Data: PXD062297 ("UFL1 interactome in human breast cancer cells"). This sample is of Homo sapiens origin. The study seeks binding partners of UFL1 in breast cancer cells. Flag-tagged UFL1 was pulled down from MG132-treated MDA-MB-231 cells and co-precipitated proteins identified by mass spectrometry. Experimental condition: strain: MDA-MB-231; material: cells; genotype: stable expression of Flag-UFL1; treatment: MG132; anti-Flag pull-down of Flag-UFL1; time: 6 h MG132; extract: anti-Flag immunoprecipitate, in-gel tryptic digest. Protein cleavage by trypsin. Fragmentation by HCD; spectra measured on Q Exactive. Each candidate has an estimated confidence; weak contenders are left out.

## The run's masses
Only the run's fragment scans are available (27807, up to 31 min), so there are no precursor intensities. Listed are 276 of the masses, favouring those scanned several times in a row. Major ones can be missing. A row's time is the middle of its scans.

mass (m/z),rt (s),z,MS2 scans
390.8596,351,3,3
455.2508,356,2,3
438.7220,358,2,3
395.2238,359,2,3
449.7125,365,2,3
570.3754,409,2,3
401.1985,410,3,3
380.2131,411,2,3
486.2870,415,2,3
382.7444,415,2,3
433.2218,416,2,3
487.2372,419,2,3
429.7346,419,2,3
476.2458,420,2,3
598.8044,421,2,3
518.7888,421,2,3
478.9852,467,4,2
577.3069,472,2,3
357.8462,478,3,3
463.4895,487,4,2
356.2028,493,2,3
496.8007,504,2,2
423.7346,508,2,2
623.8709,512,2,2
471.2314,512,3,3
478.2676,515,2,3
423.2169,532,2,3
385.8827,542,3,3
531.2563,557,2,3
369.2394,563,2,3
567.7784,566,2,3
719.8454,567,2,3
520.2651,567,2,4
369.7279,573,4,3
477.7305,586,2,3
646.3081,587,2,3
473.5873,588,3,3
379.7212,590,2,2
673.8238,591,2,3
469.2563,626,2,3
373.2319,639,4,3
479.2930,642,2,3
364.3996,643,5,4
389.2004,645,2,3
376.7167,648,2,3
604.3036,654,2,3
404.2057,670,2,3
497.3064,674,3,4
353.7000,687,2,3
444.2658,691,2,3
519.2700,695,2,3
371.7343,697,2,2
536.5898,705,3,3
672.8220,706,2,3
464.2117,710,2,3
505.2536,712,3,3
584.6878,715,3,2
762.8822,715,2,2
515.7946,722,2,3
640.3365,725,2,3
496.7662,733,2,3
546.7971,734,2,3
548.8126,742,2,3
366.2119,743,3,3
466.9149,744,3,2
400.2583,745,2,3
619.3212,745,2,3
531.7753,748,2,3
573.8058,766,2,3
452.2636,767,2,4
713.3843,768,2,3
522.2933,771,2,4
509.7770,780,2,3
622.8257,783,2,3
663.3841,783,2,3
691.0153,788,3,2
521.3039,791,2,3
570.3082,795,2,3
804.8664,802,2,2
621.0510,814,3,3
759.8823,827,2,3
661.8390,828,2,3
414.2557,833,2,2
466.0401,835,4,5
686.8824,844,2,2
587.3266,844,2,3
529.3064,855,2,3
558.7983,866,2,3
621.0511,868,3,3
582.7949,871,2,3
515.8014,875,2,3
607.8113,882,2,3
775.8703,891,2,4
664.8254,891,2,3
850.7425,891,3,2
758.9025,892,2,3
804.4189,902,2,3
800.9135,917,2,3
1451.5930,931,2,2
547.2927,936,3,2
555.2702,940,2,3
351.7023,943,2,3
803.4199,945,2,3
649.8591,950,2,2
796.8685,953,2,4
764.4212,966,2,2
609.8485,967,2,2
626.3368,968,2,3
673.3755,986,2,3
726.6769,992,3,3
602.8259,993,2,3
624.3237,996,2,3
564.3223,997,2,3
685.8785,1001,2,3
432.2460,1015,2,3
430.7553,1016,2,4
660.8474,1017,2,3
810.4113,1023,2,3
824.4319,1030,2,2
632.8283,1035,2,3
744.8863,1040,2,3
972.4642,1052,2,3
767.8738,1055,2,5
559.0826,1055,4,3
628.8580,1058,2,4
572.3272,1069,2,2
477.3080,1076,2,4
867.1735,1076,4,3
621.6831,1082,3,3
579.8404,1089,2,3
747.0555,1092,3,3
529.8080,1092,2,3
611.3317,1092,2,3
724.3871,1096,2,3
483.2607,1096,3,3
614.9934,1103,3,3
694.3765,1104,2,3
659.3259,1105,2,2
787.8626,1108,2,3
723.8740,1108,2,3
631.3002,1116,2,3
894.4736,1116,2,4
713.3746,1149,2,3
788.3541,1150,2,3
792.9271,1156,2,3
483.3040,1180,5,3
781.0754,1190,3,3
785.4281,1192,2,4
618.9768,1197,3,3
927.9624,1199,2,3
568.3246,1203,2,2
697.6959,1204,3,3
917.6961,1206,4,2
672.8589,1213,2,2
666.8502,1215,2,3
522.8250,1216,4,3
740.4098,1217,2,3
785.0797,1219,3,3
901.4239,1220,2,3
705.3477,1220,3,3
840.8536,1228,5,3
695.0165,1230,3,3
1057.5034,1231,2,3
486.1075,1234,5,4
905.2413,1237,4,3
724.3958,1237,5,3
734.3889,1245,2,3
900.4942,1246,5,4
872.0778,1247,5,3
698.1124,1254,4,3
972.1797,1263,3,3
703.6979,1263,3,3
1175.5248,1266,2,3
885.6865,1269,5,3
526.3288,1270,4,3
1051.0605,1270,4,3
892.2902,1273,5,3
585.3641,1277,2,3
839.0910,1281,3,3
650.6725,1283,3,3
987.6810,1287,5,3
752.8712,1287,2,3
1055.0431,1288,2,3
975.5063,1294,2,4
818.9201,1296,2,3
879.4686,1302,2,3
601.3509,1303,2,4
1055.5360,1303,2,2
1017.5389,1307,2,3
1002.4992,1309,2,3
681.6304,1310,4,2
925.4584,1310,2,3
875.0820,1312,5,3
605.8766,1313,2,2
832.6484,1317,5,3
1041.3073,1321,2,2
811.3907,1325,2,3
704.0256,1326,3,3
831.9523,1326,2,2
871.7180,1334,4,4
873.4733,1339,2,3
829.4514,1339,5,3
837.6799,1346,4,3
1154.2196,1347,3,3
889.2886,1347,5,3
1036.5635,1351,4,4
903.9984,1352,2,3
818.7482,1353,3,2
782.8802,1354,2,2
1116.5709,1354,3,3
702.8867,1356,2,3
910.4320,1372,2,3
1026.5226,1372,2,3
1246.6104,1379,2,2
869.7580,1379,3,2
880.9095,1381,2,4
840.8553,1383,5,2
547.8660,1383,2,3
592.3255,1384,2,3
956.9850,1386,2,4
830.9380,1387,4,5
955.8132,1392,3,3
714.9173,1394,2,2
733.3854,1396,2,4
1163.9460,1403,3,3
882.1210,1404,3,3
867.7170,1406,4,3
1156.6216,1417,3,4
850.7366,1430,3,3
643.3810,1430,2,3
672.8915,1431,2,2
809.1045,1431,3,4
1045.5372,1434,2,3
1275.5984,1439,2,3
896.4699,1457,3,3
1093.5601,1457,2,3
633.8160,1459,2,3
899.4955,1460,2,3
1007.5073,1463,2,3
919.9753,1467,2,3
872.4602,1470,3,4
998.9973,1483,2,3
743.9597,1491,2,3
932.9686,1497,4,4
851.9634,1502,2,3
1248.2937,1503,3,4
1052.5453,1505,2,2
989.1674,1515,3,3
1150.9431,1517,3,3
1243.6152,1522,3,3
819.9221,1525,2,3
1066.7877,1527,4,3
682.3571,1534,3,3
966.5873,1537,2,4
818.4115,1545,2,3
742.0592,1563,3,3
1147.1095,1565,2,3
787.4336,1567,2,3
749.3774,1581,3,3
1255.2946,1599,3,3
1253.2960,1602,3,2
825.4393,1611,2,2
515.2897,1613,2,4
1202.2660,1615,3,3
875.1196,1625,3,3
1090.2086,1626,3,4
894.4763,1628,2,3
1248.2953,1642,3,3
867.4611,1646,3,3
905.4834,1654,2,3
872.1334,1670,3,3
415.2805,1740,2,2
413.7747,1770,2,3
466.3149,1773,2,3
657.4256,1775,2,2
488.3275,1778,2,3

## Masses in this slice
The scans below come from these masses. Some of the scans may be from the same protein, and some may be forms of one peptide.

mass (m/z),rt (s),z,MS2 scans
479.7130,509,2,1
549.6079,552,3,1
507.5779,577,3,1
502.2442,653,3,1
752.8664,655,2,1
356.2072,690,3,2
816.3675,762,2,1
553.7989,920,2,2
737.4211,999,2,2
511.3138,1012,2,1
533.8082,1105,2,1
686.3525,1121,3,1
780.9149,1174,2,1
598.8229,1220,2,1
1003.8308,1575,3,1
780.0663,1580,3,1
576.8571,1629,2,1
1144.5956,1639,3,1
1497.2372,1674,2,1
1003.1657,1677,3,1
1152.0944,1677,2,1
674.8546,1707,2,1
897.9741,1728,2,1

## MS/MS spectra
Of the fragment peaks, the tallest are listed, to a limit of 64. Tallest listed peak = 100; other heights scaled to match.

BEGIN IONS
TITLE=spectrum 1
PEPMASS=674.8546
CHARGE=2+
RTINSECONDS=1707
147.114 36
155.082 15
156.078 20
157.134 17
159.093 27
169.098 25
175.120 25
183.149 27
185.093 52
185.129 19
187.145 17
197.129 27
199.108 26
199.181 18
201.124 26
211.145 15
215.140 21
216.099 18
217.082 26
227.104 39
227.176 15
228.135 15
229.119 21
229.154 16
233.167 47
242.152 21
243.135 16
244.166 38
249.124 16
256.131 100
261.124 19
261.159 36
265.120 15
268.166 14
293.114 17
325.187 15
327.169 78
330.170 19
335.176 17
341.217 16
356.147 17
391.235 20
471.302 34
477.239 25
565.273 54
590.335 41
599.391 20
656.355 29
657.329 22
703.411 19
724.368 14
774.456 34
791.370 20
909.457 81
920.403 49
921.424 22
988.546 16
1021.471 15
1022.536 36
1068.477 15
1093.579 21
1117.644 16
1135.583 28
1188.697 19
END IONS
Peak identities:
| m/z | ion |
|---|---|
| 147.114 | y1+ +K |
| 335.176 | y3+ +GM |
| 724.368 | y6+ +LFE |
| 909.457 | y8+ +GQ |
| 1022.536 | y9+ +L |
| 1093.579 | y10+ +A |
| 185.093 | b2+ +[Acetyl]-AA |
| 256.131 | b3+ +A |
| 327.169 | b4+ +A |
| 228.135 | a3+ |
| 242.152 | internal ALG |
Possible peptides:
  [Acetyl]-AAAALGQLFEGMK | 99%
Source protein: Isoform B of Branched-chain-amino-acid aminotransferase, mitochondrial (BCAT2, O15382-2)

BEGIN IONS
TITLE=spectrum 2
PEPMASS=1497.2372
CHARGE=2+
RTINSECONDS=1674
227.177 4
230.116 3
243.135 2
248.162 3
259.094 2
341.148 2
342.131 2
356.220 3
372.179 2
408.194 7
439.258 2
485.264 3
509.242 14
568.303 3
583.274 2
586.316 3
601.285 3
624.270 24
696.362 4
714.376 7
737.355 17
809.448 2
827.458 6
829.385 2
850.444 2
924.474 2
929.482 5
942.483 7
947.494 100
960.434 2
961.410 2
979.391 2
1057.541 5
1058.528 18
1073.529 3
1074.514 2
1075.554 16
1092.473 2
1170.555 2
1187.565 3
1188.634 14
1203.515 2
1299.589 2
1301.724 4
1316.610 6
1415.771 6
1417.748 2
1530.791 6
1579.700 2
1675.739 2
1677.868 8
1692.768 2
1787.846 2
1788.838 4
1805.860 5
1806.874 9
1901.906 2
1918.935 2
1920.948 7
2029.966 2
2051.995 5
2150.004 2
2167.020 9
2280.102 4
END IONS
Peak identities:
| m/z | ion |
|---|---|
| 248.162 | y2+ +TK |
| 408.194 | y3+ +C[Carbamidomethyl] |
| 509.242 | y4+ +T |
| 624.270 | y5+ +D |
| 737.355 | y6+ +I |
| 850.444 | y7+ +I |
| 947.494 | y8+ +P |
| 1075.554 | y9+ +Q |
| 1188.634 | y10+ +L |
| 1301.724 | y11+ +L |
| 1415.771 | y12+ +N |
| 1530.791 | y13+ +D |
| 1677.868 | y14+ +F |
| 1920.948 | y16+ +NE |
| 2051.995 | y17+ +M |
| 2167.020 | y18+ +D |
| 2280.102 | y19+ +L |
| 227.177 | b2+ +LL |
| 356.220 | b3+ +E |
| 485.264 | b4+ +E |
| 586.316 | b5+ +T |
| 714.376 | b6+ +Q |
| 827.458 | b7+ +L |
| 942.483 | b8+ +D |
| 1073.529 | b9+ +M |
| 1187.565 | b10+ +N |
| 1316.610 | b11+ +E |
| 1692.768 | b14+ +FDN |
| 1918.935 | b16+ +LL |
| 929.482 | y8-H2O+ |
| 1057.541 | y9-H2O+ |
| 1058.528 | y9-NH3+ |
| 2150.004 | y18-NH3+ |
| 568.303 | b5-H2O+ |
| 696.362 | b6-H2O+ |
| 809.448 | b7-H2O+ |
| 924.474 | b8-H2O+ |
| 1170.555 | b10-NH3+ |
| 1299.589 | b11-NH3+ |
| 1675.739 | b14-NH3+ |
| 1787.846 | b15-H2O+ |
| 1901.906 | b16-NH3+ |
| 2029.966 | b17-NH3+ |
| 230.116 | internal TQ |
| 243.135 | internal LE |
| 259.094 | internal EE |
| 372.179 | internal LEE |
| 439.258 | internal PIID |
Possible peptides:
  LLEETQLDMNEFDNLLQPIIDTC[Carbamidomethyl]TK | 99%
Source protein: Calcium homeostasis endoplasmic reticulum protein (CHERP, Q8IWX8)

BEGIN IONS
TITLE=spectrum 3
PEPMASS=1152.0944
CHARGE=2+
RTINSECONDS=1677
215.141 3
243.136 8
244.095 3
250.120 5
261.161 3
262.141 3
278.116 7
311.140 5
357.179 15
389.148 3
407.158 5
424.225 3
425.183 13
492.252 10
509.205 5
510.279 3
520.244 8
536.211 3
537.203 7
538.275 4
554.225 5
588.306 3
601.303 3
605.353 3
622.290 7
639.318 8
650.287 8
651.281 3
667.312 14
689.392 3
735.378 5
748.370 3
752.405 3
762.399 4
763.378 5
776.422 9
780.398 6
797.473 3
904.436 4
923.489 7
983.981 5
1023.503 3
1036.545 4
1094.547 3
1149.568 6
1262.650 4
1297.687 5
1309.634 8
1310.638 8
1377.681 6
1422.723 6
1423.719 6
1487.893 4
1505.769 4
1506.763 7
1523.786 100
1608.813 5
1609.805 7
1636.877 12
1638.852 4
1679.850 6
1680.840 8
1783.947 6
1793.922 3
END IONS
Peak identities:
| m/z | ion |
|---|---|
| 262.141 | y2+ +DK |
| 689.392 | y6+ |
| 776.422 | y7+ +S |
| 923.489 | y8+ +F |
| 1297.687 | y11+ +FNL |
| 1523.786 | y13+ +PE |
| 762.399 | y13++ |
| 1636.877 | y14+ +I |
| 1783.947 | y15+ +F |
| 243.136 | b2+ +LE |
| 357.179 | b3+ +N |
| 520.244 | b4+ +Y |
| 667.312 | b5+ +F |
| 780.398 | b6+ +I |
| 510.279 | y9-NH3++ |
| 1505.769 | y13-H2O+ |
| 1506.763 | y13-NH3+ |
| 650.287 | b5-NH3+ |
| 763.378 | b6-NH3+ |
| 215.141 | a2+ |
| 492.252 | a4+ |
| 639.318 | a5+ |
| 752.405 | a6+ |
| 244.095 | internal EN |
| 250.120 | internal NY-CO |
| 261.161 | internal FI |
| 278.116 | internal NY |
| 311.140 | internal YF |
| 389.148 | internal ENY-H2O |
| 407.158 | internal ENY |
| 424.225 | internal YFI |
| 425.183 | internal NYF |
| 554.225 | internal ENYF |
| 601.303 | internal PEFNL |
| 748.370 | internal PEFNLF |
Possible peptides:
  LENYFIPEFNLFSSNLIDK | 99%
Source protein: Cyclic GMP-AMP synthase (CGAS, Q8N884)

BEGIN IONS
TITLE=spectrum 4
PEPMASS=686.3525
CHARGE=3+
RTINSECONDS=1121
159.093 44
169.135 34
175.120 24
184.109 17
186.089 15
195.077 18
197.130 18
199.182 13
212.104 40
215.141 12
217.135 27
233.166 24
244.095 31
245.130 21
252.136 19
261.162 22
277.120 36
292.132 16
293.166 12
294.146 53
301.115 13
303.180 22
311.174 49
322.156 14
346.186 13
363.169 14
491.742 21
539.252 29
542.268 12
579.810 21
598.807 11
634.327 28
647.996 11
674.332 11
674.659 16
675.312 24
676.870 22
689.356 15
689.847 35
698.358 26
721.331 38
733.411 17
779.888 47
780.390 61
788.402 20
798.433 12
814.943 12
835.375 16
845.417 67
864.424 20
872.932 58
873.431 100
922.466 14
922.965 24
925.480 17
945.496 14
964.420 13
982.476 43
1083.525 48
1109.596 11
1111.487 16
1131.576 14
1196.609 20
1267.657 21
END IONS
Peak identities:
| m/z | ion |
|---|---|
| 925.480 | y8+ |
| 1109.596 | y10+ +AL |
| 676.870 | y13++ +TAA |
| 733.411 | y14++ +L |
| 814.943 | y15++ +Y |
| 186.089 | b2+ +AN |
| 301.115 | b3+ +D |
Possible peptides:
  ANDQYLTAAALHNLDEAVK | 90%
Source protein: Interleukin-1 alpha (IL1A, P01583)
Looks chimeric with: NPVWYQALTHGLNEEQR, 3+, precursor 685.68. Ions: y1+ 175.120, b2+ 212.104, y2+ 303.180, b3+ 311.174, y5+ 675.312, y7+ 845.417, y8+ 982.476, y9+ 1083.525, y10+ 1196.609

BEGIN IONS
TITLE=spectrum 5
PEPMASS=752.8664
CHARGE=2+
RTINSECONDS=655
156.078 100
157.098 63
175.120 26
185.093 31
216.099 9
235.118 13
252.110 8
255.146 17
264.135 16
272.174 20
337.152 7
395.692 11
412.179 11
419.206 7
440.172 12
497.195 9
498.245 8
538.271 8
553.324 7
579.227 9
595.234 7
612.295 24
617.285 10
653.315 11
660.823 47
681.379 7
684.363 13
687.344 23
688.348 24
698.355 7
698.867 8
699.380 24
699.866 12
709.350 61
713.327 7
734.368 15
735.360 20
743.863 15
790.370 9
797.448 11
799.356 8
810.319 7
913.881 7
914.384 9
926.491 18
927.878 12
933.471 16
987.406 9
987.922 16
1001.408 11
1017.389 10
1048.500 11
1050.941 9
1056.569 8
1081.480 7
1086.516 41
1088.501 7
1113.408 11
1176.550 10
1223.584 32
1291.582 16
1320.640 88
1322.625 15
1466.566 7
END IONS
Peak identities:
| m/z | ion |
|---|---|
| 175.120 | y1+ +R |
| 553.324 | y5+ |
| 684.363 | y6+ +M |
| 797.448 | y7+ +L |
| 926.491 | y8+ +E |
| 1086.516 | y9+ +C[Carbamidomethyl] |
| 1223.584 | y10+ +H |
| 612.295 | y10++ |
| 1320.640 | y11+ +P |
| 660.823 | y11++ |
| 709.350 | y12++ +P |
| 185.093 | b2+ +SP |
| 419.206 | b4+ +PH |
| 264.135 | b3-H2O+ |
| 157.098 | a2+ |
| 743.863 | parent-H2O++ |
| 235.118 | internal PH |
Possible peptides:
  SPPHC[Carbamidomethyl]ELMAGHLR | 99%
Source protein: Calcium homeostasis endoplasmic reticulum protein (CHERP, Q8IWX8)

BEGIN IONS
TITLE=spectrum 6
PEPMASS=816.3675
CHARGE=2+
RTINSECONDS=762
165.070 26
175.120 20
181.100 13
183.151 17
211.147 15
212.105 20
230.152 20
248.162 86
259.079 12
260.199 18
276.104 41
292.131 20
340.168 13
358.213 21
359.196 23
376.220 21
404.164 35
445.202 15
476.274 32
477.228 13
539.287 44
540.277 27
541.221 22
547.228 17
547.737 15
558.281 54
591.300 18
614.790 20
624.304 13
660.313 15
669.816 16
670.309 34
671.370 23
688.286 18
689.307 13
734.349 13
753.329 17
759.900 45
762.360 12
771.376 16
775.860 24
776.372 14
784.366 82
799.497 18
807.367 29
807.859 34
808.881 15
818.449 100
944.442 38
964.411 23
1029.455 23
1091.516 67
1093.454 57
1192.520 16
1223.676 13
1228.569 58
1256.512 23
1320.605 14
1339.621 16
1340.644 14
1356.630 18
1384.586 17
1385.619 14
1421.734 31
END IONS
Peak identities:
| m/z | ion |
|---|---|
| 248.162 | y2+ +TK |
| 376.220 | y3+ +Q |
| 539.287 | y4+ +Y |
| 944.442 | y7+ +EFE |
| 1091.516 | y8+ +F |
| 1228.569 | y9+ +H |
| 614.790 | y9++ |
| 1356.630 | y10+ +Q |
| 276.104 | b2+ +M[Oxidation]Q |
| 404.164 | b3+ +Q |
| 541.221 | b4+ +H |
| 688.286 | b5+ +F |
| 964.411 | b7+ +EF |
| 1093.454 | b8+ +E |
| 547.228 | b8++ |
| 1256.512 | b9+ +Y |
| 1384.586 | b10+ +Q |
| 230.152 | y2-H2O+ |
| 358.213 | y3-H2O+ |
| 359.196 | y3-NH3+ |
| 1339.621 | y10-NH3+ |
| 669.816 | y10-H2O++ |
| 670.309 | y10-NH3++ |
| 212.105 | b2-CH4SO+ |
| 259.079 | b2-NH3+ |
| 1029.455 | b8-CH4SO+ |
| 1192.520 | b9-CH4SO+ |
| 784.366 | parent-CH4SO++ |
| 807.367 | parent-H2O++ |
| 807.859 | parent-NH3++ |
| 292.131 | internal YQ |
Possible peptides:
  M[Oxidation]QQHFEFEYQTK | 99%
Source protein: Asparagine synthetase [glutamine-hydrolyzing] (ASNS, P08243)

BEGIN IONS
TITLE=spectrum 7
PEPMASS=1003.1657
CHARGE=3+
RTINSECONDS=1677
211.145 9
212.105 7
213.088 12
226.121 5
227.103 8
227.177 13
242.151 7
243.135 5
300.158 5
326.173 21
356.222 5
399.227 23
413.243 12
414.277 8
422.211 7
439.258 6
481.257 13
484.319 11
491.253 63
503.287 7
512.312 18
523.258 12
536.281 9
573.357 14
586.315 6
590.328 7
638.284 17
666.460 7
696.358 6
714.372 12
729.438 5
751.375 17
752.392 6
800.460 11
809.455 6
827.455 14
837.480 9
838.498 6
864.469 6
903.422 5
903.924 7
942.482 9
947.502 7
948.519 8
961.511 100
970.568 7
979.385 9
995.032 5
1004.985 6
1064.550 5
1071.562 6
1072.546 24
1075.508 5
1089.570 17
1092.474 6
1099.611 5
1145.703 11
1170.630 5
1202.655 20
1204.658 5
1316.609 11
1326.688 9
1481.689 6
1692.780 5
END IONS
Compared with scan 2, the neutral mass is about 14.02 Da heavier. The peaks in common include scan 2's b2+, b3+, b5+, b6+, b7+, b8+ and b11+. Moved by the same mass: that scan's y3+ to 422.211, y4+ to 523.258, y5+ to 638.284, y6+ to 751.375, y8+ to 961.511.
Peak identities:
| m/z | ion |
|---|---|
| 422.211 | y3+ +C[Propionamide]TK |
| 523.258 | y4+ +T |
| 638.284 | y5+ +D |
| 751.375 | y6+ +I |
| 961.511 | y8+ +PI |
| 481.257 | y8++ |
| 1089.570 | y9+ +Q |
| 1202.655 | y10+ +L |
| 227.177 | b2+ +LL |
| 356.222 | b3+ +E |
| 586.315 | b5+ +ET |
| 714.372 | b6+ +Q |
| 827.455 | b7+ +L |
| 942.482 | b8+ +D |
| 1316.609 | b11+ +MNE |
| 1071.562 | y9-H2O+ |
| 1072.546 | y9-NH3+ |
| 536.281 | y9-H2O++ |
| 696.358 | b6-H2O+ |
| 809.455 | b7-H2O+ |
| 211.145 | internal PI |
| 226.121 | internal QP |
| 242.151 | internal QL |
| 243.135 | internal LE |
| 439.258 | internal PIID |
Possible peptides:
  LLEETQLDMNEFDNLLQPIIDTC[Propionamide]TK | 75%
Source protein: Calcium homeostasis endoplasmic reticulum protein (CHERP, Q8IWX8), if the peptide is right

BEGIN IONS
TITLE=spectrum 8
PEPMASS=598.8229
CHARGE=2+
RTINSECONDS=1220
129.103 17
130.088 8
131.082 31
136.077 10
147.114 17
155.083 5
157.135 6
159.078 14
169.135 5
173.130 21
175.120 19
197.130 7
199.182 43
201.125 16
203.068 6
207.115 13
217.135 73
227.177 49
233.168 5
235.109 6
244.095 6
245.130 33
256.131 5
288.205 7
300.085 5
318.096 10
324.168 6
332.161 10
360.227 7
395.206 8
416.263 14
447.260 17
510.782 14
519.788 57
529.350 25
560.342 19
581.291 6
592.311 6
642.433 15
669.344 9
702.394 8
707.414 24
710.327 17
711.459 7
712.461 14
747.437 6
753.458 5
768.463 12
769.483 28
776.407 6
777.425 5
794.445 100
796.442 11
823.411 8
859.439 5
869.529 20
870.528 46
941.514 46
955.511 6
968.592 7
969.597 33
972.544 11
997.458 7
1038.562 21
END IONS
Peak identities:
| m/z | ion |
|---|---|
| 147.114 | y1+ +K |
| 360.227 | y3+ +NV |
| 447.260 | y4+ +S |
| 560.342 | y5+ +L |
| 707.414 | y6+ +F |
| 794.445 | y7+ +S |
| 941.514 | y8+ +F |
| 1038.562 | y9+ +P |
| 519.788 | y9++ |
| 159.078 | b2+ +SA |
| 256.131 | b3+ +P |
| 129.103 | y1-H2O+ |
| 130.088 | y1-NH3+ |
| 777.425 | y7-NH3+ |
| 510.782 | y9-H2O++ |
| 131.082 | a2+ |
| 332.161 | internal PFS |
Possible peptides:
  SAPFSFLSNVK | 99%
Source protein: Interleukin-1 alpha (IL1A, P01583)

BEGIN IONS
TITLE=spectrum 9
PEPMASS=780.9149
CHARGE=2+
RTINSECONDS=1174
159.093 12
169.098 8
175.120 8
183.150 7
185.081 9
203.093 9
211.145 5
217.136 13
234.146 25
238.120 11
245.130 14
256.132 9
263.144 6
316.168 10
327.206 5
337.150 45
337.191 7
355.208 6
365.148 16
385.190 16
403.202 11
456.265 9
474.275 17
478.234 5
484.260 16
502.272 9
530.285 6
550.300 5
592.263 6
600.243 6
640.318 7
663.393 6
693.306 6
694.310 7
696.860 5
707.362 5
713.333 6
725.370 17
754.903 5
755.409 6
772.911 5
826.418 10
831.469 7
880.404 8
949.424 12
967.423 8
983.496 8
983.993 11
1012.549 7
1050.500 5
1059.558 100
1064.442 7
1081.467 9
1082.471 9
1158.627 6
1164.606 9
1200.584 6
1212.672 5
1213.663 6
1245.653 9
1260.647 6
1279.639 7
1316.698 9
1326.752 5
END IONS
Peak identities:
| m/z | ion |
|---|---|
| 234.146 | y2+ +SK |
| 831.469 | y8+ |
| 1059.558 | y10+ +PM |
| 530.285 | y10++ |
| 1158.627 | y11+ +V |
| 1245.653 | y12+ +S |
| 1316.698 | y13+ +A |
| 245.130 | b2+ +FP |
| 316.168 | b3+ +A |
| 403.202 | b4+ +S |
| 502.272 | b5+ +V |
| 385.190 | b4-H2O+ |
| 484.260 | b5-H2O+ |
| 217.136 | a2+ |
| 474.275 | a5+ |
| 238.120 | internal PAS-H2O |
| 256.132 | internal PAS |
Possible peptides:
  FPASVPMGAQDLISK | 99%
Source protein: Aurora kinase B (AURKB, Q96GD4)

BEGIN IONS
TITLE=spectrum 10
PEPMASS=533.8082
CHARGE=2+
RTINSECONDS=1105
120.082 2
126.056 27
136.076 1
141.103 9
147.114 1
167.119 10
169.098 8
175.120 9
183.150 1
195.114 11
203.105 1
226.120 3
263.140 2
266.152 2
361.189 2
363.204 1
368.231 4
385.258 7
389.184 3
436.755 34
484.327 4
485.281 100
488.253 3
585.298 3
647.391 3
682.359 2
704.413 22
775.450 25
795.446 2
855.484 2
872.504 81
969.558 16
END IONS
Peak identities:
| m/z | ion |
|---|---|
| 175.120 | y1+ +R |
| 385.258 | y3+ +IP |
| 203.105 | b2+ +TT |
| 682.359 | b6+ |
| 795.446 | b7+ +I |
| 368.231 | y3-NH3+ |
Possible peptides:
  TTPVWPIPR | 80%
Source protein: Sperm microtubule associated protein 2 (SPMAP2, Q9P2T0), if the peptide is right

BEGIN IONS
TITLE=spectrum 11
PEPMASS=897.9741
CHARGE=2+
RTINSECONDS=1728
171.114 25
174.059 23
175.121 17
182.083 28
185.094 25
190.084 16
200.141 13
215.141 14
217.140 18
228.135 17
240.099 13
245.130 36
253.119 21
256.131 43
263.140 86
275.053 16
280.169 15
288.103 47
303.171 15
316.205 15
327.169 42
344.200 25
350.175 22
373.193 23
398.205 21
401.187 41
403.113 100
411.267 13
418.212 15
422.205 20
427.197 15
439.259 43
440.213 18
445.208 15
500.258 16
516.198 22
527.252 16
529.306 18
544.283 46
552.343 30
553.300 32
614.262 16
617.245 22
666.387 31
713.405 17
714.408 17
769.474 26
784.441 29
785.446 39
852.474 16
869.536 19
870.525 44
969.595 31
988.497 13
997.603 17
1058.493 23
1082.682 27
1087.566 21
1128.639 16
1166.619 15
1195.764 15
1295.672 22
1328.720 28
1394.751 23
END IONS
Peak identities:
| m/z | ion |
|---|---|
| 852.474 | y7+ |
| 1166.619 | y10+ +NSI |
| 1295.672 | y11+ +E |
| 1394.751 | y12+ +V |
| 174.059 | b1+ +[Acetyl]-M |
| 288.103 | b2+ +N |
| 401.187 | b3+ +I |
| 500.258 | b4+ +V |
| 373.193 | a3+ |
Possible peptides:
  [Acetyl]-MNIVENSIFLSNLMK | 90%
Source protein: Baculoviral IAP repeat-containing protein 3 (BIRC3, Q13489)

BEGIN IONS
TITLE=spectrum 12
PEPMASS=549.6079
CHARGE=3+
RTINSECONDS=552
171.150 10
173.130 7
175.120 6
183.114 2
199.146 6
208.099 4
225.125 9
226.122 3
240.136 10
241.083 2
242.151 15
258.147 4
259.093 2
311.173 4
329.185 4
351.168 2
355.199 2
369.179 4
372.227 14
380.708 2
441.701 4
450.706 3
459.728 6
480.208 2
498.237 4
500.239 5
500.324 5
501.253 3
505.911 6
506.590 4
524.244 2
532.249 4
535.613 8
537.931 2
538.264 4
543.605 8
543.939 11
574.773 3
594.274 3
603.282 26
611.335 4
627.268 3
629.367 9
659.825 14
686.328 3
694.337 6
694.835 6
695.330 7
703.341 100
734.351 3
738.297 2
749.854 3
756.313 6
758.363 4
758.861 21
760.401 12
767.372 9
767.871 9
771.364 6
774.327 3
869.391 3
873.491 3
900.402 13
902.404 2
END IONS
Peak identities:
| m/z | ion |
|---|---|
| 372.227 | y3+ +PQK |
| 500.324 | y4+ +K |
| 629.367 | y5+ +E |
| 380.708 | y6++ +M |
| 873.491 | y7+ +L |
| 506.590 | y12+++ |
| 258.147 | b2+ +EK |
| 774.327 | b6+ |
| 355.199 | y3-NH3+ |
| 242.151 | y4-NH3++ |
| 686.328 | y11-H2O++ |
| 240.136 | b2-H2O+ |
| 369.179 | b3-H2O+ |
| 627.268 | b5-H2O+ |
| 756.313 | b6-H2O+ |
| 869.391 | b7-H2O+ |
| 543.605 | parent-H2O+++ |
| 543.939 | parent-H2O+++ 13C |
Possible peptides:
  EKEEEELMEKPQK | 90%

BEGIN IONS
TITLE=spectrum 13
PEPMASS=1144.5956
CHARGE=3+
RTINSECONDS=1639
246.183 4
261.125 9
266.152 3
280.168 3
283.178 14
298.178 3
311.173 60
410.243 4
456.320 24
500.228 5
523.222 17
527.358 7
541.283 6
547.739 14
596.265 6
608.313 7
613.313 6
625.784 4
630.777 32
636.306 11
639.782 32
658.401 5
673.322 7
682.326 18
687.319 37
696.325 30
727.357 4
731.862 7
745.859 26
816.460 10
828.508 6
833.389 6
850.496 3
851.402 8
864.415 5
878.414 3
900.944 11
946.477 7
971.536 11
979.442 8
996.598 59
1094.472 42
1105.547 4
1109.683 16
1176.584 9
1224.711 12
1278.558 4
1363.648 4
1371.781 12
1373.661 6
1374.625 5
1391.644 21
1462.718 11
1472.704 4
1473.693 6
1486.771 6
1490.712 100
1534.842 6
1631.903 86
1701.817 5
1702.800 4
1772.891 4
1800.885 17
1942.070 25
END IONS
Peak identities:
| m/z | ion |
|---|---|
| 246.183 | y2+ +VK |
| 456.320 | y4+ +PL |
| 527.358 | y5+ +A |
| 658.401 | y6+ +M |
| 828.508 | y8+ +GL |
| 996.598 | y10+ +PA |
| 1109.683 | y11+ +L |
| 1224.711 | y12+ +D |
| 1371.781 | y13+ +F |
| 1534.842 | y14+ +Y |
| 1631.903 | y15+ +P |
| 816.460 | y15++ |
| 1942.070 | y18+ +PNV |
| 971.536 | y18++ |
| 500.228 | b5+ |
| 613.313 | b6+ +I |
| 727.357 | b7+ +N |
| 864.415 | b8+ +H |
| 979.442 | b9+ +D |
| 1094.472 | b10+ +D |
| 547.739 | b10++ |
| 596.265 | b11++ +P |
| 1278.558 | b12+ +S |
| 639.782 | b12++ |
| 1391.644 | b13+ +L |
| 696.325 | b13++ |
| 1490.712 | b14+ +V |
| 745.859 | b14++ |
| 1701.817 | b16+ +PN |
| 851.402 | b16++ |
| 1800.885 | b17+ +V |
| 900.944 | b17++ |
| 630.777 | b12-H2O++ |
| 1374.625 | b13-NH3+ |
| 687.319 | b13-H2O++ |
| 1472.704 | b14-H2O+ |
| 1473.693 | b14-NH3+ |
| 1363.648 | a13+ |
| 1462.718 | a14+ |
| 1772.891 | a17+ |
| 261.125 | internal PY |
| 280.168 | internal PSL-H2O |
| 298.178 | internal PSL |
| 311.173 | internal VPN |
| 410.243 | internal VPNV |
| 523.222 | internal PYFD |
| 541.283 | internal PAGLMA |
| 636.306 | internal PYFDL |
Possible peptides:
  [Gln->pyro-Glu]-QGPPHINHDDPSLVPNVPYFDLPAGLMAPLVK | 99%
Source protein: Calcium homeostasis endoplasmic reticulum protein (CHERP, Q8IWX8)

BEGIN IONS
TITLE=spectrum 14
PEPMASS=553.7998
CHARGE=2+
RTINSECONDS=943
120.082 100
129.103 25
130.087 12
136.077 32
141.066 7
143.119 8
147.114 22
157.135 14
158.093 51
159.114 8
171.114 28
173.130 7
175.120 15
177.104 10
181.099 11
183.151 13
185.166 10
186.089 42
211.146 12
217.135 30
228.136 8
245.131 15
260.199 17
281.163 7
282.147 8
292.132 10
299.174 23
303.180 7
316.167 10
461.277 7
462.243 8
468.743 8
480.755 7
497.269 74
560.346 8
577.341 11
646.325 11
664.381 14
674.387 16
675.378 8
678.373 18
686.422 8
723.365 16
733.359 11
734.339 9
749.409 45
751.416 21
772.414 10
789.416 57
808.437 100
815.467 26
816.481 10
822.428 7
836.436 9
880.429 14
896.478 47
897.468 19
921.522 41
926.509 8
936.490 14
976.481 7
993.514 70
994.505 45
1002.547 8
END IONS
Peak identities:
| m/z | ion |
|---|---|
| 175.120 | y1+ +R |
| 664.381 | y6+ |
| 751.416 | y7+ +S |
| 808.437 | y8+ +G |
| 921.522 | y9+ +L |
| 186.089 | b2+ +NA |
| 299.174 | b3+ +L |
| 281.163 | b3-H2O+ |
| 282.147 | b3-NH3+ |
| 158.093 | a2+ |
| 120.082 | imm. F |
Possible peptides:
  NALGSSFIAAR | 90%
Source protein: ATP synthase F(1) complex subunit alpha, mitochondrial (ATP5F1A, P25705)

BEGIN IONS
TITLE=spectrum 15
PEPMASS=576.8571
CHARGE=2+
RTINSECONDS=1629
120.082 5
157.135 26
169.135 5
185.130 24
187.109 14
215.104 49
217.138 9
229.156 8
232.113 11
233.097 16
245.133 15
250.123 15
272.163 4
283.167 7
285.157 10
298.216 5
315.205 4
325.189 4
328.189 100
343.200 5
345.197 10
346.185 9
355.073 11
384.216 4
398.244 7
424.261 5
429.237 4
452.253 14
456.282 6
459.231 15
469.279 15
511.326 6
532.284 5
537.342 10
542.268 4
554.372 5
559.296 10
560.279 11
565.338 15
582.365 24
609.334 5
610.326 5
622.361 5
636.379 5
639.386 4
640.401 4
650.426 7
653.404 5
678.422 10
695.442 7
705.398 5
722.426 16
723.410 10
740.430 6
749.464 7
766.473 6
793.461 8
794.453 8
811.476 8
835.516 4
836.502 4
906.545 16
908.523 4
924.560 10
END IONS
Peak identities:
| m/z | ion |
|---|---|
| 229.156 | y2+ +LP |
| 185.130 | b2+ +AL |
| 298.216 | b3+ +I |
| 469.279 | b5+ +GN |
| 582.365 | b6+ +I |
| 695.442 | b7+ +L |
| 924.560 | b10+ +ATG |
| 452.253 | b5-NH3+ |
| 565.338 | b6-NH3+ |
| 678.422 | b7-NH3+ |
| 749.464 | b8-NH3+ |
| 906.545 | b10-H2O+ |
| 157.135 | a2+ |
| 554.372 | a6+ |
| 272.163 | internal TGL |
| 285.157 | internal IGN |
| 343.200 | internal LATG |
| 398.244 | internal LIGN |
Possible peptides:
  ALIGNILATGLP | 99%
Source protein: Cell division control protein 6 homolog (CDC6, Q99741)

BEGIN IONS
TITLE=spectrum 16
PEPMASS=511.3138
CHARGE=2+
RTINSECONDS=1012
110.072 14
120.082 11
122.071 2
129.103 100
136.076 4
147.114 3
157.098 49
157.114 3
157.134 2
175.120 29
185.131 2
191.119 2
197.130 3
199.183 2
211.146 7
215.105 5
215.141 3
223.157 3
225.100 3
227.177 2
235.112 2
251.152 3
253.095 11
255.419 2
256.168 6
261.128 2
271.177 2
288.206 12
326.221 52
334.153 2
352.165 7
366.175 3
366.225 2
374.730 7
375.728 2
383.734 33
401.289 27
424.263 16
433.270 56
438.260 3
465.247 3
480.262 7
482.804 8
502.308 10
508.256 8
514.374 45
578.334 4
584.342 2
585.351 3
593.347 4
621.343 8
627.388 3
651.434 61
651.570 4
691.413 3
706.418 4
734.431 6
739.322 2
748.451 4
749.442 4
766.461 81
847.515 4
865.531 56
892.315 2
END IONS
Peak identities:
| m/z | ion |
|---|---|
| 175.120 | y1+ +R |
| 288.206 | y2+ +L |
| 401.289 | y3+ +L |
| 514.374 | y4+ +L |
| 651.434 | y5+ +H |
| 326.221 | y5++ |
| 766.461 | y6+ +D |
| 383.734 | y6++ |
| 865.531 | y7+ +V |
| 433.270 | y7++ |
| 482.804 | y8++ +V |
| 157.098 | b2+ +GV |
| 256.168 | b3+ +V |
| 508.256 | b5+ +DH |
| 621.343 | b6+ +L |
| 734.431 | b7+ +L |
| 847.515 | b8+ +L |
| 424.263 | b8++ |
| 271.177 | y2-NH3+ |
| 748.451 | y6-H2O+ |
| 749.442 | y6-NH3+ |
| 374.730 | y6-H2O++ |
| 129.103 | a2+ |
| 480.262 | a5+ |
| 593.347 | a6+ |
| 502.308 | parent-H2O++ |
| 199.183 | internal LL-CO |
| 215.105 | internal VD |
| 223.157 | internal HL-CO |
| 225.100 | internal DH-CO |
| 227.177 | internal LL |
| 251.152 | internal HL |
| 253.095 | internal DH |
| 352.165 | internal VDH |
| 465.247 | internal VDHL |
| 110.072 | imm. H |
Possible peptides:
  GVVDHLLLR | 99%
Source protein: Cyclic GMP-AMP synthase (CGAS, Q8N884)

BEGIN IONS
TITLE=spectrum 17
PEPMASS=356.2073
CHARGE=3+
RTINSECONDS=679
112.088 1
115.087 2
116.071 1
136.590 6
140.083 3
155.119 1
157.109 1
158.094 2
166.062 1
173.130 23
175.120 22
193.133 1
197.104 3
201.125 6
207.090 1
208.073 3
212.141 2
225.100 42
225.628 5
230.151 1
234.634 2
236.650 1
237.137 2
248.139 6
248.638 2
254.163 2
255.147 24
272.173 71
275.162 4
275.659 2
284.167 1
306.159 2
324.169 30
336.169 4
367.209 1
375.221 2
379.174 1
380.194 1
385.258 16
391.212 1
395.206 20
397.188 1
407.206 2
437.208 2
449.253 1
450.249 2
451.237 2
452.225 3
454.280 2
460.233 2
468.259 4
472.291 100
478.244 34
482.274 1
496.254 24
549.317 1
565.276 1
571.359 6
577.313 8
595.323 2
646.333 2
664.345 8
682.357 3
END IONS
Peak identities:
| m/z | ion |
|---|---|
| 175.120 | y1+ +R |
| 272.173 | y2+ +P |
| 136.590 | y2++ |
| 385.258 | y3+ +I |
| 193.133 | y3++ |
| 682.357 | b6+ |
| 157.109 | y1-H2O+ |
| 158.094 | y1-NH3+ |
| 254.163 | y2-H2O+ |
| 255.147 | y2-NH3+ |
| 664.345 | b6-H2O+ |
| 112.088 | imm. R-NH3 |
Possible peptides:
  TTPVWPIPR | 60%
Source protein: Sperm microtubule associated protein 2 (SPMAP2, Q9P2T0), if the peptide is right

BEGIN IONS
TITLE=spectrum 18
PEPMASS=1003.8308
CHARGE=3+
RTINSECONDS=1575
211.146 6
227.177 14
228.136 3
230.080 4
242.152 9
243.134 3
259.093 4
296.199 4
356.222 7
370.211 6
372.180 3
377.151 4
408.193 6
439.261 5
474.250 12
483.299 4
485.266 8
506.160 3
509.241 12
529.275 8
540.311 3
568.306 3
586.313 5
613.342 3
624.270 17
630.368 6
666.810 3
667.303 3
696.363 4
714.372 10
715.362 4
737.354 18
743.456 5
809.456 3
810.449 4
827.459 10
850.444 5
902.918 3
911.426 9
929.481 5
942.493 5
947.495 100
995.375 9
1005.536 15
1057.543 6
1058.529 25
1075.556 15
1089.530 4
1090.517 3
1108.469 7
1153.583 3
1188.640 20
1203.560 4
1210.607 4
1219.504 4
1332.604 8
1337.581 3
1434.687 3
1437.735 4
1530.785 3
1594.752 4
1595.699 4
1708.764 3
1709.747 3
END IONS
Relative to scan 2, this peptide measures about 16.01 Da heavier. Recurring here: scan 2's y4+, y5+, y6+, y7+, y8+, y9+, y10+ and y13+. Moved by the same mass: scan 2's b9+ to 1089.530, b10+ to 1203.560, b11+ to 1332.604, b14+ to 1708.764.
Peak identities:
| m/z | ion |
|---|---|
| 408.193 | y3+ +C[Carbamidomethyl]TK |
| 509.241 | y4+ +T |
| 624.270 | y5+ +D |
| 737.354 | y6+ +I |
| 850.444 | y7+ +I |
| 947.495 | y8+ +P |
| 474.250 | y8++ |
| 1075.556 | y9+ +Q |
| 1188.640 | y10+ +L |
| 1530.785 | y13+ +DNL |
| 227.177 | b2+ +LL |
| 356.222 | b3+ +E |
| 485.266 | b4+ +E |
| 586.313 | b5+ +T |
| 714.372 | b6+ +Q |
| 827.459 | b7+ +L |
| 942.493 | b8+ +D |
| 1089.530 | b9+ +M[Oxidation] |
| 1203.560 | b10+ +N |
| 1332.604 | b11+ +E |
| 1708.764 | b14+ +FDN |
| 929.481 | y8-H2O+ |
| 1057.543 | y9-H2O+ |
| 1058.529 | y9-NH3+ |
| 529.275 | y9-H2O++ |
| 568.306 | b5-H2O+ |
| 696.363 | b6-H2O+ |
| 809.456 | b7-H2O+ |
| 211.146 | internal PI |
| 228.136 | internal NL |
| 230.080 | internal DN |
| 242.152 | internal QL |
| 243.134 | internal LE |
| 259.093 | internal EE |
| 372.180 | internal LEE |
| 377.151 | internal FDN |
| 439.261 | internal PIID |
| 506.160 | internal DM[Oxidation]NE |
| 540.311 | internal PIIDT |
Possible peptides:
  LLEETQLDM[Oxidation]NEFDNLLQPIIDTC[Carbamidomethyl]TK | 90%
Source protein: Calcium homeostasis endoplasmic reticulum protein (CHERP, Q8IWX8)

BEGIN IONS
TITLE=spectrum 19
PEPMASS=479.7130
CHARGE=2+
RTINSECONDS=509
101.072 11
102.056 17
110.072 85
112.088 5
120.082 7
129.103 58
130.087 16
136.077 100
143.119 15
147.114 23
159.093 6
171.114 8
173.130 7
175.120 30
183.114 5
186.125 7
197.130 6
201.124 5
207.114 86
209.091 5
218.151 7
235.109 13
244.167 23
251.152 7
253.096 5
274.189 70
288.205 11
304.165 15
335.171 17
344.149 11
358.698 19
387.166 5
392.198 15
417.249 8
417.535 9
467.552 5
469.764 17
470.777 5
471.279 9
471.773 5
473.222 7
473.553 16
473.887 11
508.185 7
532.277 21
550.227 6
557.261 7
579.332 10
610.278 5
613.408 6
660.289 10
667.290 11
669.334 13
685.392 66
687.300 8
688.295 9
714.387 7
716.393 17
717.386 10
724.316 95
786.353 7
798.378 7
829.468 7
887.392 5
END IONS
Peak identities: none made
Possible peptides: none found

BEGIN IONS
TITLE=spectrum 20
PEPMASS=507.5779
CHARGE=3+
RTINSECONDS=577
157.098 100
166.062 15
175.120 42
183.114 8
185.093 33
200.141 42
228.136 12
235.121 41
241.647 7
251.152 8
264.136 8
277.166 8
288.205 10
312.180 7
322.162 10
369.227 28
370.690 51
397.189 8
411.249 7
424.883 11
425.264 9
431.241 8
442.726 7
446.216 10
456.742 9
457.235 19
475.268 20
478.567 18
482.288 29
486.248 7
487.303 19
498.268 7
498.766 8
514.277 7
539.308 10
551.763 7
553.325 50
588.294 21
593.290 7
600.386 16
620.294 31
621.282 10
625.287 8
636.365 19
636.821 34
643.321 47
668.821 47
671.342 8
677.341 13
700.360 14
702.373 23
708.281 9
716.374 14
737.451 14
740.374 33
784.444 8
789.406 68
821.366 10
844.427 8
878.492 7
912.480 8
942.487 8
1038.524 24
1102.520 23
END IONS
Against scan 5, this peptide measures about 15.99 Da heavier. Shared peaks include that scan's b2+, y1+ and y5+. Moved by the same mass, divided by the ion's charge: that scan's y6+ to 700.360, y8+ to 942.487, y9+ to 1102.520, y10++ to 620.294, y11++ to 668.821.
Peak identities:
| m/z | ion |
|---|---|
| 175.120 | y1+ +R |
| 288.205 | y2+ +L |
| 425.264 | y3+ +H |
| 482.288 | y4+ +G |
| 241.647 | y4++ |
| 553.325 | y5+ +A |
| 277.166 | y5++ |
| 700.360 | y6+ +M[Oxidation] |
| 942.487 | y8+ +EL |
| 1102.520 | y9+ +C[Carbamidomethyl] |
| 551.763 | y9++ |
| 620.294 | y10++ +H |
| 668.821 | y11++ +P |
| 446.216 | y11+++ |
| 478.567 | y12+++ +P |
| 185.093 | b2+ +SP |
| 708.281 | b6+ |
| 821.366 | b7+ +L |
| 636.365 | y6-CH4SO+ |
| 878.492 | y8-CH4SO+ |
| 1038.524 | y9-CH4SO+ |
| 588.294 | y10-CH4SO++ |
| 636.821 | y11-CH4SO++ |
| 264.136 | b3-H2O+ |
| 157.098 | a2+ |
| 486.248 | parent-CH4SO+++ |
Possible peptides:
  SPPHC[Carbamidomethyl]ELM[Oxidation]AGHLR | 99%
Source protein: Calcium homeostasis endoplasmic reticulum protein (CHERP, Q8IWX8)

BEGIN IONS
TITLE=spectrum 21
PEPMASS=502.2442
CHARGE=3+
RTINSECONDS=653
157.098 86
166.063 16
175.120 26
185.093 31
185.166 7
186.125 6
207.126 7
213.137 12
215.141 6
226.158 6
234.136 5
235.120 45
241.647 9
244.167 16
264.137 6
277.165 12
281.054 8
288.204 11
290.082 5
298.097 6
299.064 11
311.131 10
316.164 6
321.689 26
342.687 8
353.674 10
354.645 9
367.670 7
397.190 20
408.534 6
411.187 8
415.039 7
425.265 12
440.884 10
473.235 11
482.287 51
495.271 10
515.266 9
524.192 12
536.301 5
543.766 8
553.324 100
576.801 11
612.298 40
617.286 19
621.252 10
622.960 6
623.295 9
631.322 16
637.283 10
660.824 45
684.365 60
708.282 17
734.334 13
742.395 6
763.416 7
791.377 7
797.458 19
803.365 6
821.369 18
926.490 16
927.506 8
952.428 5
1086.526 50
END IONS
Same neutral mass as scan 5, at another charge and at about the same time. Shared peaks include scan 5's y1+, y5+, y6+, y7+, y8+, y9+, y10++ and y11++.
Peak identities:
| m/z | ion |
|---|---|
| 175.120 | y1+ +R |
| 288.204 | y2+ +L |
| 425.265 | y3+ +H |
| 213.137 | y3++ |
| 482.287 | y4+ +G |
| 241.647 | y4++ |
| 553.324 | y5+ +A |
| 277.165 | y5++ |
| 684.365 | y6+ +M |
| 342.687 | y6++ |
| 797.458 | y7+ +L |
| 926.490 | y8+ +E |
| 1086.526 | y9+ +C[Carbamidomethyl] |
| 543.766 | y9++ |
| 612.298 | y10++ +H |
| 408.534 | y10+++ |
| 660.824 | y11++ +P |
| 440.884 | y11+++ |
| 473.235 | y12+++ +P |
| 185.093 | b2+ +SP |
| 708.282 | b6+ |
| 354.645 | b6++ |
| 821.369 | b7+ +L |
| 411.187 | b7++ |
| 536.301 | y5-NH3+ |
| 264.137 | b3-H2O+ |
| 157.098 | a2+ |
| 207.126 | internal PH-CO |
| 235.120 | internal PH |
| 290.082 | internal C[Carbamidomethyl]E |
| 298.097 | internal HC[Carbamidomethyl] |
| 524.192 | internal PHC[Carbamidomethyl]E |
| 621.252 | internal PPHC[Carbamidomethyl]E |
| 637.283 | internal PHC[Carbamidomethyl]EL |
| 734.334 | internal PPHC[Carbamidomethyl]EL |
Possible peptides:
  SPPHC[Carbamidomethyl]ELMAGHLR | 99%
Source protein: Calcium homeostasis endoplasmic reticulum protein (CHERP, Q8IWX8)

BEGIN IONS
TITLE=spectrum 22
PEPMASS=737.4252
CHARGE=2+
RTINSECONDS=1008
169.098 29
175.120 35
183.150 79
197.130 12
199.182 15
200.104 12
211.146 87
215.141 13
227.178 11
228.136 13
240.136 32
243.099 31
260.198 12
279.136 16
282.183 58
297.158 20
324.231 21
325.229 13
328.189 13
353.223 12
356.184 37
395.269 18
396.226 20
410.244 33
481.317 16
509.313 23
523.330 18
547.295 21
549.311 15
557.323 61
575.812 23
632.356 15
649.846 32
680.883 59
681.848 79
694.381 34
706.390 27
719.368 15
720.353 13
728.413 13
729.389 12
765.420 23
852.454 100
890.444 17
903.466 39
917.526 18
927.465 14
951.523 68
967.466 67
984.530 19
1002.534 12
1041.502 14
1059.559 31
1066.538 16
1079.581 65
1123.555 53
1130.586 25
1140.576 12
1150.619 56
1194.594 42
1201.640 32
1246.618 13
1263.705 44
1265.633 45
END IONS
Peak identities:
| m/z | ion |
|---|---|
| 175.120 | y1+ +R |
| 557.323 | y4+ +PWV |
| 694.381 | y5+ +H |
| 765.420 | y6+ +A |
| 852.454 | y7+ +S |
| 951.523 | y8+ +V |
| 1079.581 | y9+ +Q |
| 1150.619 | y10+ +A |
| 575.812 | y10++ |
| 1263.705 | y11+ +L |
| 632.356 | y11++ |
| 680.883 | y12++ +P |
| 211.146 | b2+ +LP |
| 324.231 | b3+ +L |
| 395.269 | b4+ +A |
| 523.330 | b5+ +Q |
| 917.526 | b9+ |
| 183.150 | a2+ |
| 728.413 | parent-H2O++ |
| 200.104 | internal AQ |
| 228.136 | internal QV |
| 282.183 | internal PLA |
| 410.244 | internal PLAQ |
| 509.313 | internal PLAQV |
Possible peptides:
  LPLAQVSAHPWVR | 99%
Source protein: Aurora kinase B (AURKB, Q96GD4)

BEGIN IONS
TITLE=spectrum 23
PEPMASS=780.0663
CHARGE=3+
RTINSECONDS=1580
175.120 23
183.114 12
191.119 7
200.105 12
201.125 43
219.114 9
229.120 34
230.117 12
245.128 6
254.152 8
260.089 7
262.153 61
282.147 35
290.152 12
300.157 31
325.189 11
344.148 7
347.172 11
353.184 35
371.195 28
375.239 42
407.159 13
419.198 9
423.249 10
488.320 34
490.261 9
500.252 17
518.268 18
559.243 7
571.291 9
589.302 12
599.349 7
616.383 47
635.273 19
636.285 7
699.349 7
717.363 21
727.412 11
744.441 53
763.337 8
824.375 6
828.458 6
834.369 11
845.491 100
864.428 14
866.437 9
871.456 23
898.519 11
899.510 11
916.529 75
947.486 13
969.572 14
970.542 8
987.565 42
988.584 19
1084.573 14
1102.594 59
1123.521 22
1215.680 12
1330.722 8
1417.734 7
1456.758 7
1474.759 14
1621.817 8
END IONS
Peak identities:
| m/z | ion |
|---|---|
| 175.120 | y1+ +R |
| 262.153 | y2+ +S |
| 375.239 | y3+ +L |
| 488.320 | y4+ +L |
| 616.383 | y5+ +Q |
| 744.441 | y6+ +Q |
| 845.491 | y7+ +T |
| 423.249 | y7++ |
| 916.529 | y8+ +A |
| 987.565 | y9+ +A |
| 1102.594 | y10+ +D |
| 1215.680 | y11+ +L |
| 1417.734 | y13+ +SD |
| 1474.759 | y14+ +G |
| 1621.817 | y15+ +F |
| 229.120 | b2+ +EV |
| 300.157 | b3+ +A |
| 371.195 | b4+ +A |
| 518.268 | b5+ +F |
| 589.302 | b6+ +A |
| 717.363 | b7+ +Q |
| 864.428 | b8+ +F |
| 1123.521 | b11+ +GSD |
| 245.128 | y2-NH3+ |
| 599.349 | y5-NH3+ |
| 727.412 | y6-NH3+ |
| 828.458 | y7-NH3+ |
| 898.519 | y8-H2O+ |
| 899.510 | y8-NH3+ |
| 970.542 | y9-NH3+ |
| 1084.573 | y10-H2O+ |
| 1456.758 | y14-H2O+ |
| 866.437 | y16-H2O++ |
| 282.147 | b3-H2O+ |
| 353.184 | b4-H2O+ |
| 500.252 | b5-H2O+ |
| 571.291 | b6-H2O+ |
| 699.349 | b7-H2O+ |
| 201.125 | a2+ |
| 191.119 | internal AF-CO |
| 200.105 | internal AQ |
| 219.114 | internal AF |
| 230.117 | internal TQ |
| 260.089 | internal GSD |
| 290.152 | internal AAF |
| 344.148 | internal DLD |
| 347.172 | internal FAQ |
| 407.159 | internal FGSD |
Possible peptides:
  EVAAFAQFGSDLDAATQQLLSR | 99%
Source protein: ATP synthase F(1) complex subunit alpha, mitochondrial (ATP5F1A, P25705)

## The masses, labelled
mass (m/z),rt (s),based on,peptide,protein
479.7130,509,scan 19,unknown,-
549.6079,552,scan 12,EKEEEELMEKPQK,-
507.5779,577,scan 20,SPPHC[Carbamidomethyl]ELM[Oxidation]AGHLR,CHERP
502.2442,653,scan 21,SPPHC[Carbamidomethyl]ELMAGHLR,CHERP
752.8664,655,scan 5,SPPHC[Carbamidomethyl]ELMAGHLR,CHERP
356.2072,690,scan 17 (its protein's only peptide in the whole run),TTPVWPIPR (uncertain),"SPMAP2, if the peptide is right (rests on one peptide)"
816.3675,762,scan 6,M[Oxidation]QQHFEFEYQTK,ASNS
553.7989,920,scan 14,NALGSSFIAAR,ATP5F1A
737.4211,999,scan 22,LPLAQVSAHPWVR,AURKB
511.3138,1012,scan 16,GVVDHLLLR,CGAS
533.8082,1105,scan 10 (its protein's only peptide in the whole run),TTPVWPIPR (uncertain),"SPMAP2, if the peptide is right (rests on one peptide)"
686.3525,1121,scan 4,ANDQYLTAAALHNLDEAVK,IL1A
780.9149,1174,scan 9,FPASVPMGAQDLISK,AURKB
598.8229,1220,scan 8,SAPFSFLSNVK,IL1A
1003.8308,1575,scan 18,LLEETQLDM[Oxidation]NEFDNLLQPIIDTC[Carbamidomethyl]TK,CHERP
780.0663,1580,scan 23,EVAAFAQFGSDLDAATQQLLSR,ATP5F1A
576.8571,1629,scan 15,ALIGNILATGLP,CDC6
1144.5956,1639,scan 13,[Gln->pyro-Glu]-QGPPHINHDDPSLVPNVPYFDLPAGLMAPLVK,CHERP
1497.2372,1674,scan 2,LLEETQLDMNEFDNLLQPIIDTC[Carbamidomethyl]TK,CHERP
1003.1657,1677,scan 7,LLEETQLDMNEFDNLLQPIIDTC[Propionamide]TK (uncertain),"CHERP, if the peptide is right"
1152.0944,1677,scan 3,LENYFIPEFNLFSSNLIDK,CGAS
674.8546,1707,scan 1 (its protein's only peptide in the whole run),[Acetyl]-AAAALGQLFEGMK,BCAT2 (rests on one peptide)
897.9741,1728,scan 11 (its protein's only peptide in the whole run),[Acetyl]-MNIVENSIFLSNLMK,BIRC3 (rests on one peptide)

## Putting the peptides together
- Scans 2, 5, 13, 18, 20 and 21: 3 peptides of Calcium homeostasis endoplasmic reticulum protein (CHERP, Q8IWX8). These scans cover residues 146-170, 186-198 and 629-660 of its 916 residues. Scan 7 may belong here too.
- Scans 3 and 16: 2 peptides of Cyclic GMP-AMP synthase (CGAS, Q8N884). These scans cover residues 188-196 and 480-498 of its 522 residues.
- Scans 4 and 8: 2 peptides of Interleukin-1 alpha (IL1A, P01583). These scans cover residues 113-123 and 147-165 of its 271 residues.
- Scans 9 and 22: 2 peptides of Aurora kinase B (AURKB, Q96GD4). These scans cover residues 292-306 and 316-328 of its 344 residues.
- Scans 14 and 23: 2 peptides of ATP synthase F(1) complex subunit alpha, mitochondrial (ATP5F1A, P25705). These scans cover residues 24-34 and 442-463 of its 553 residues.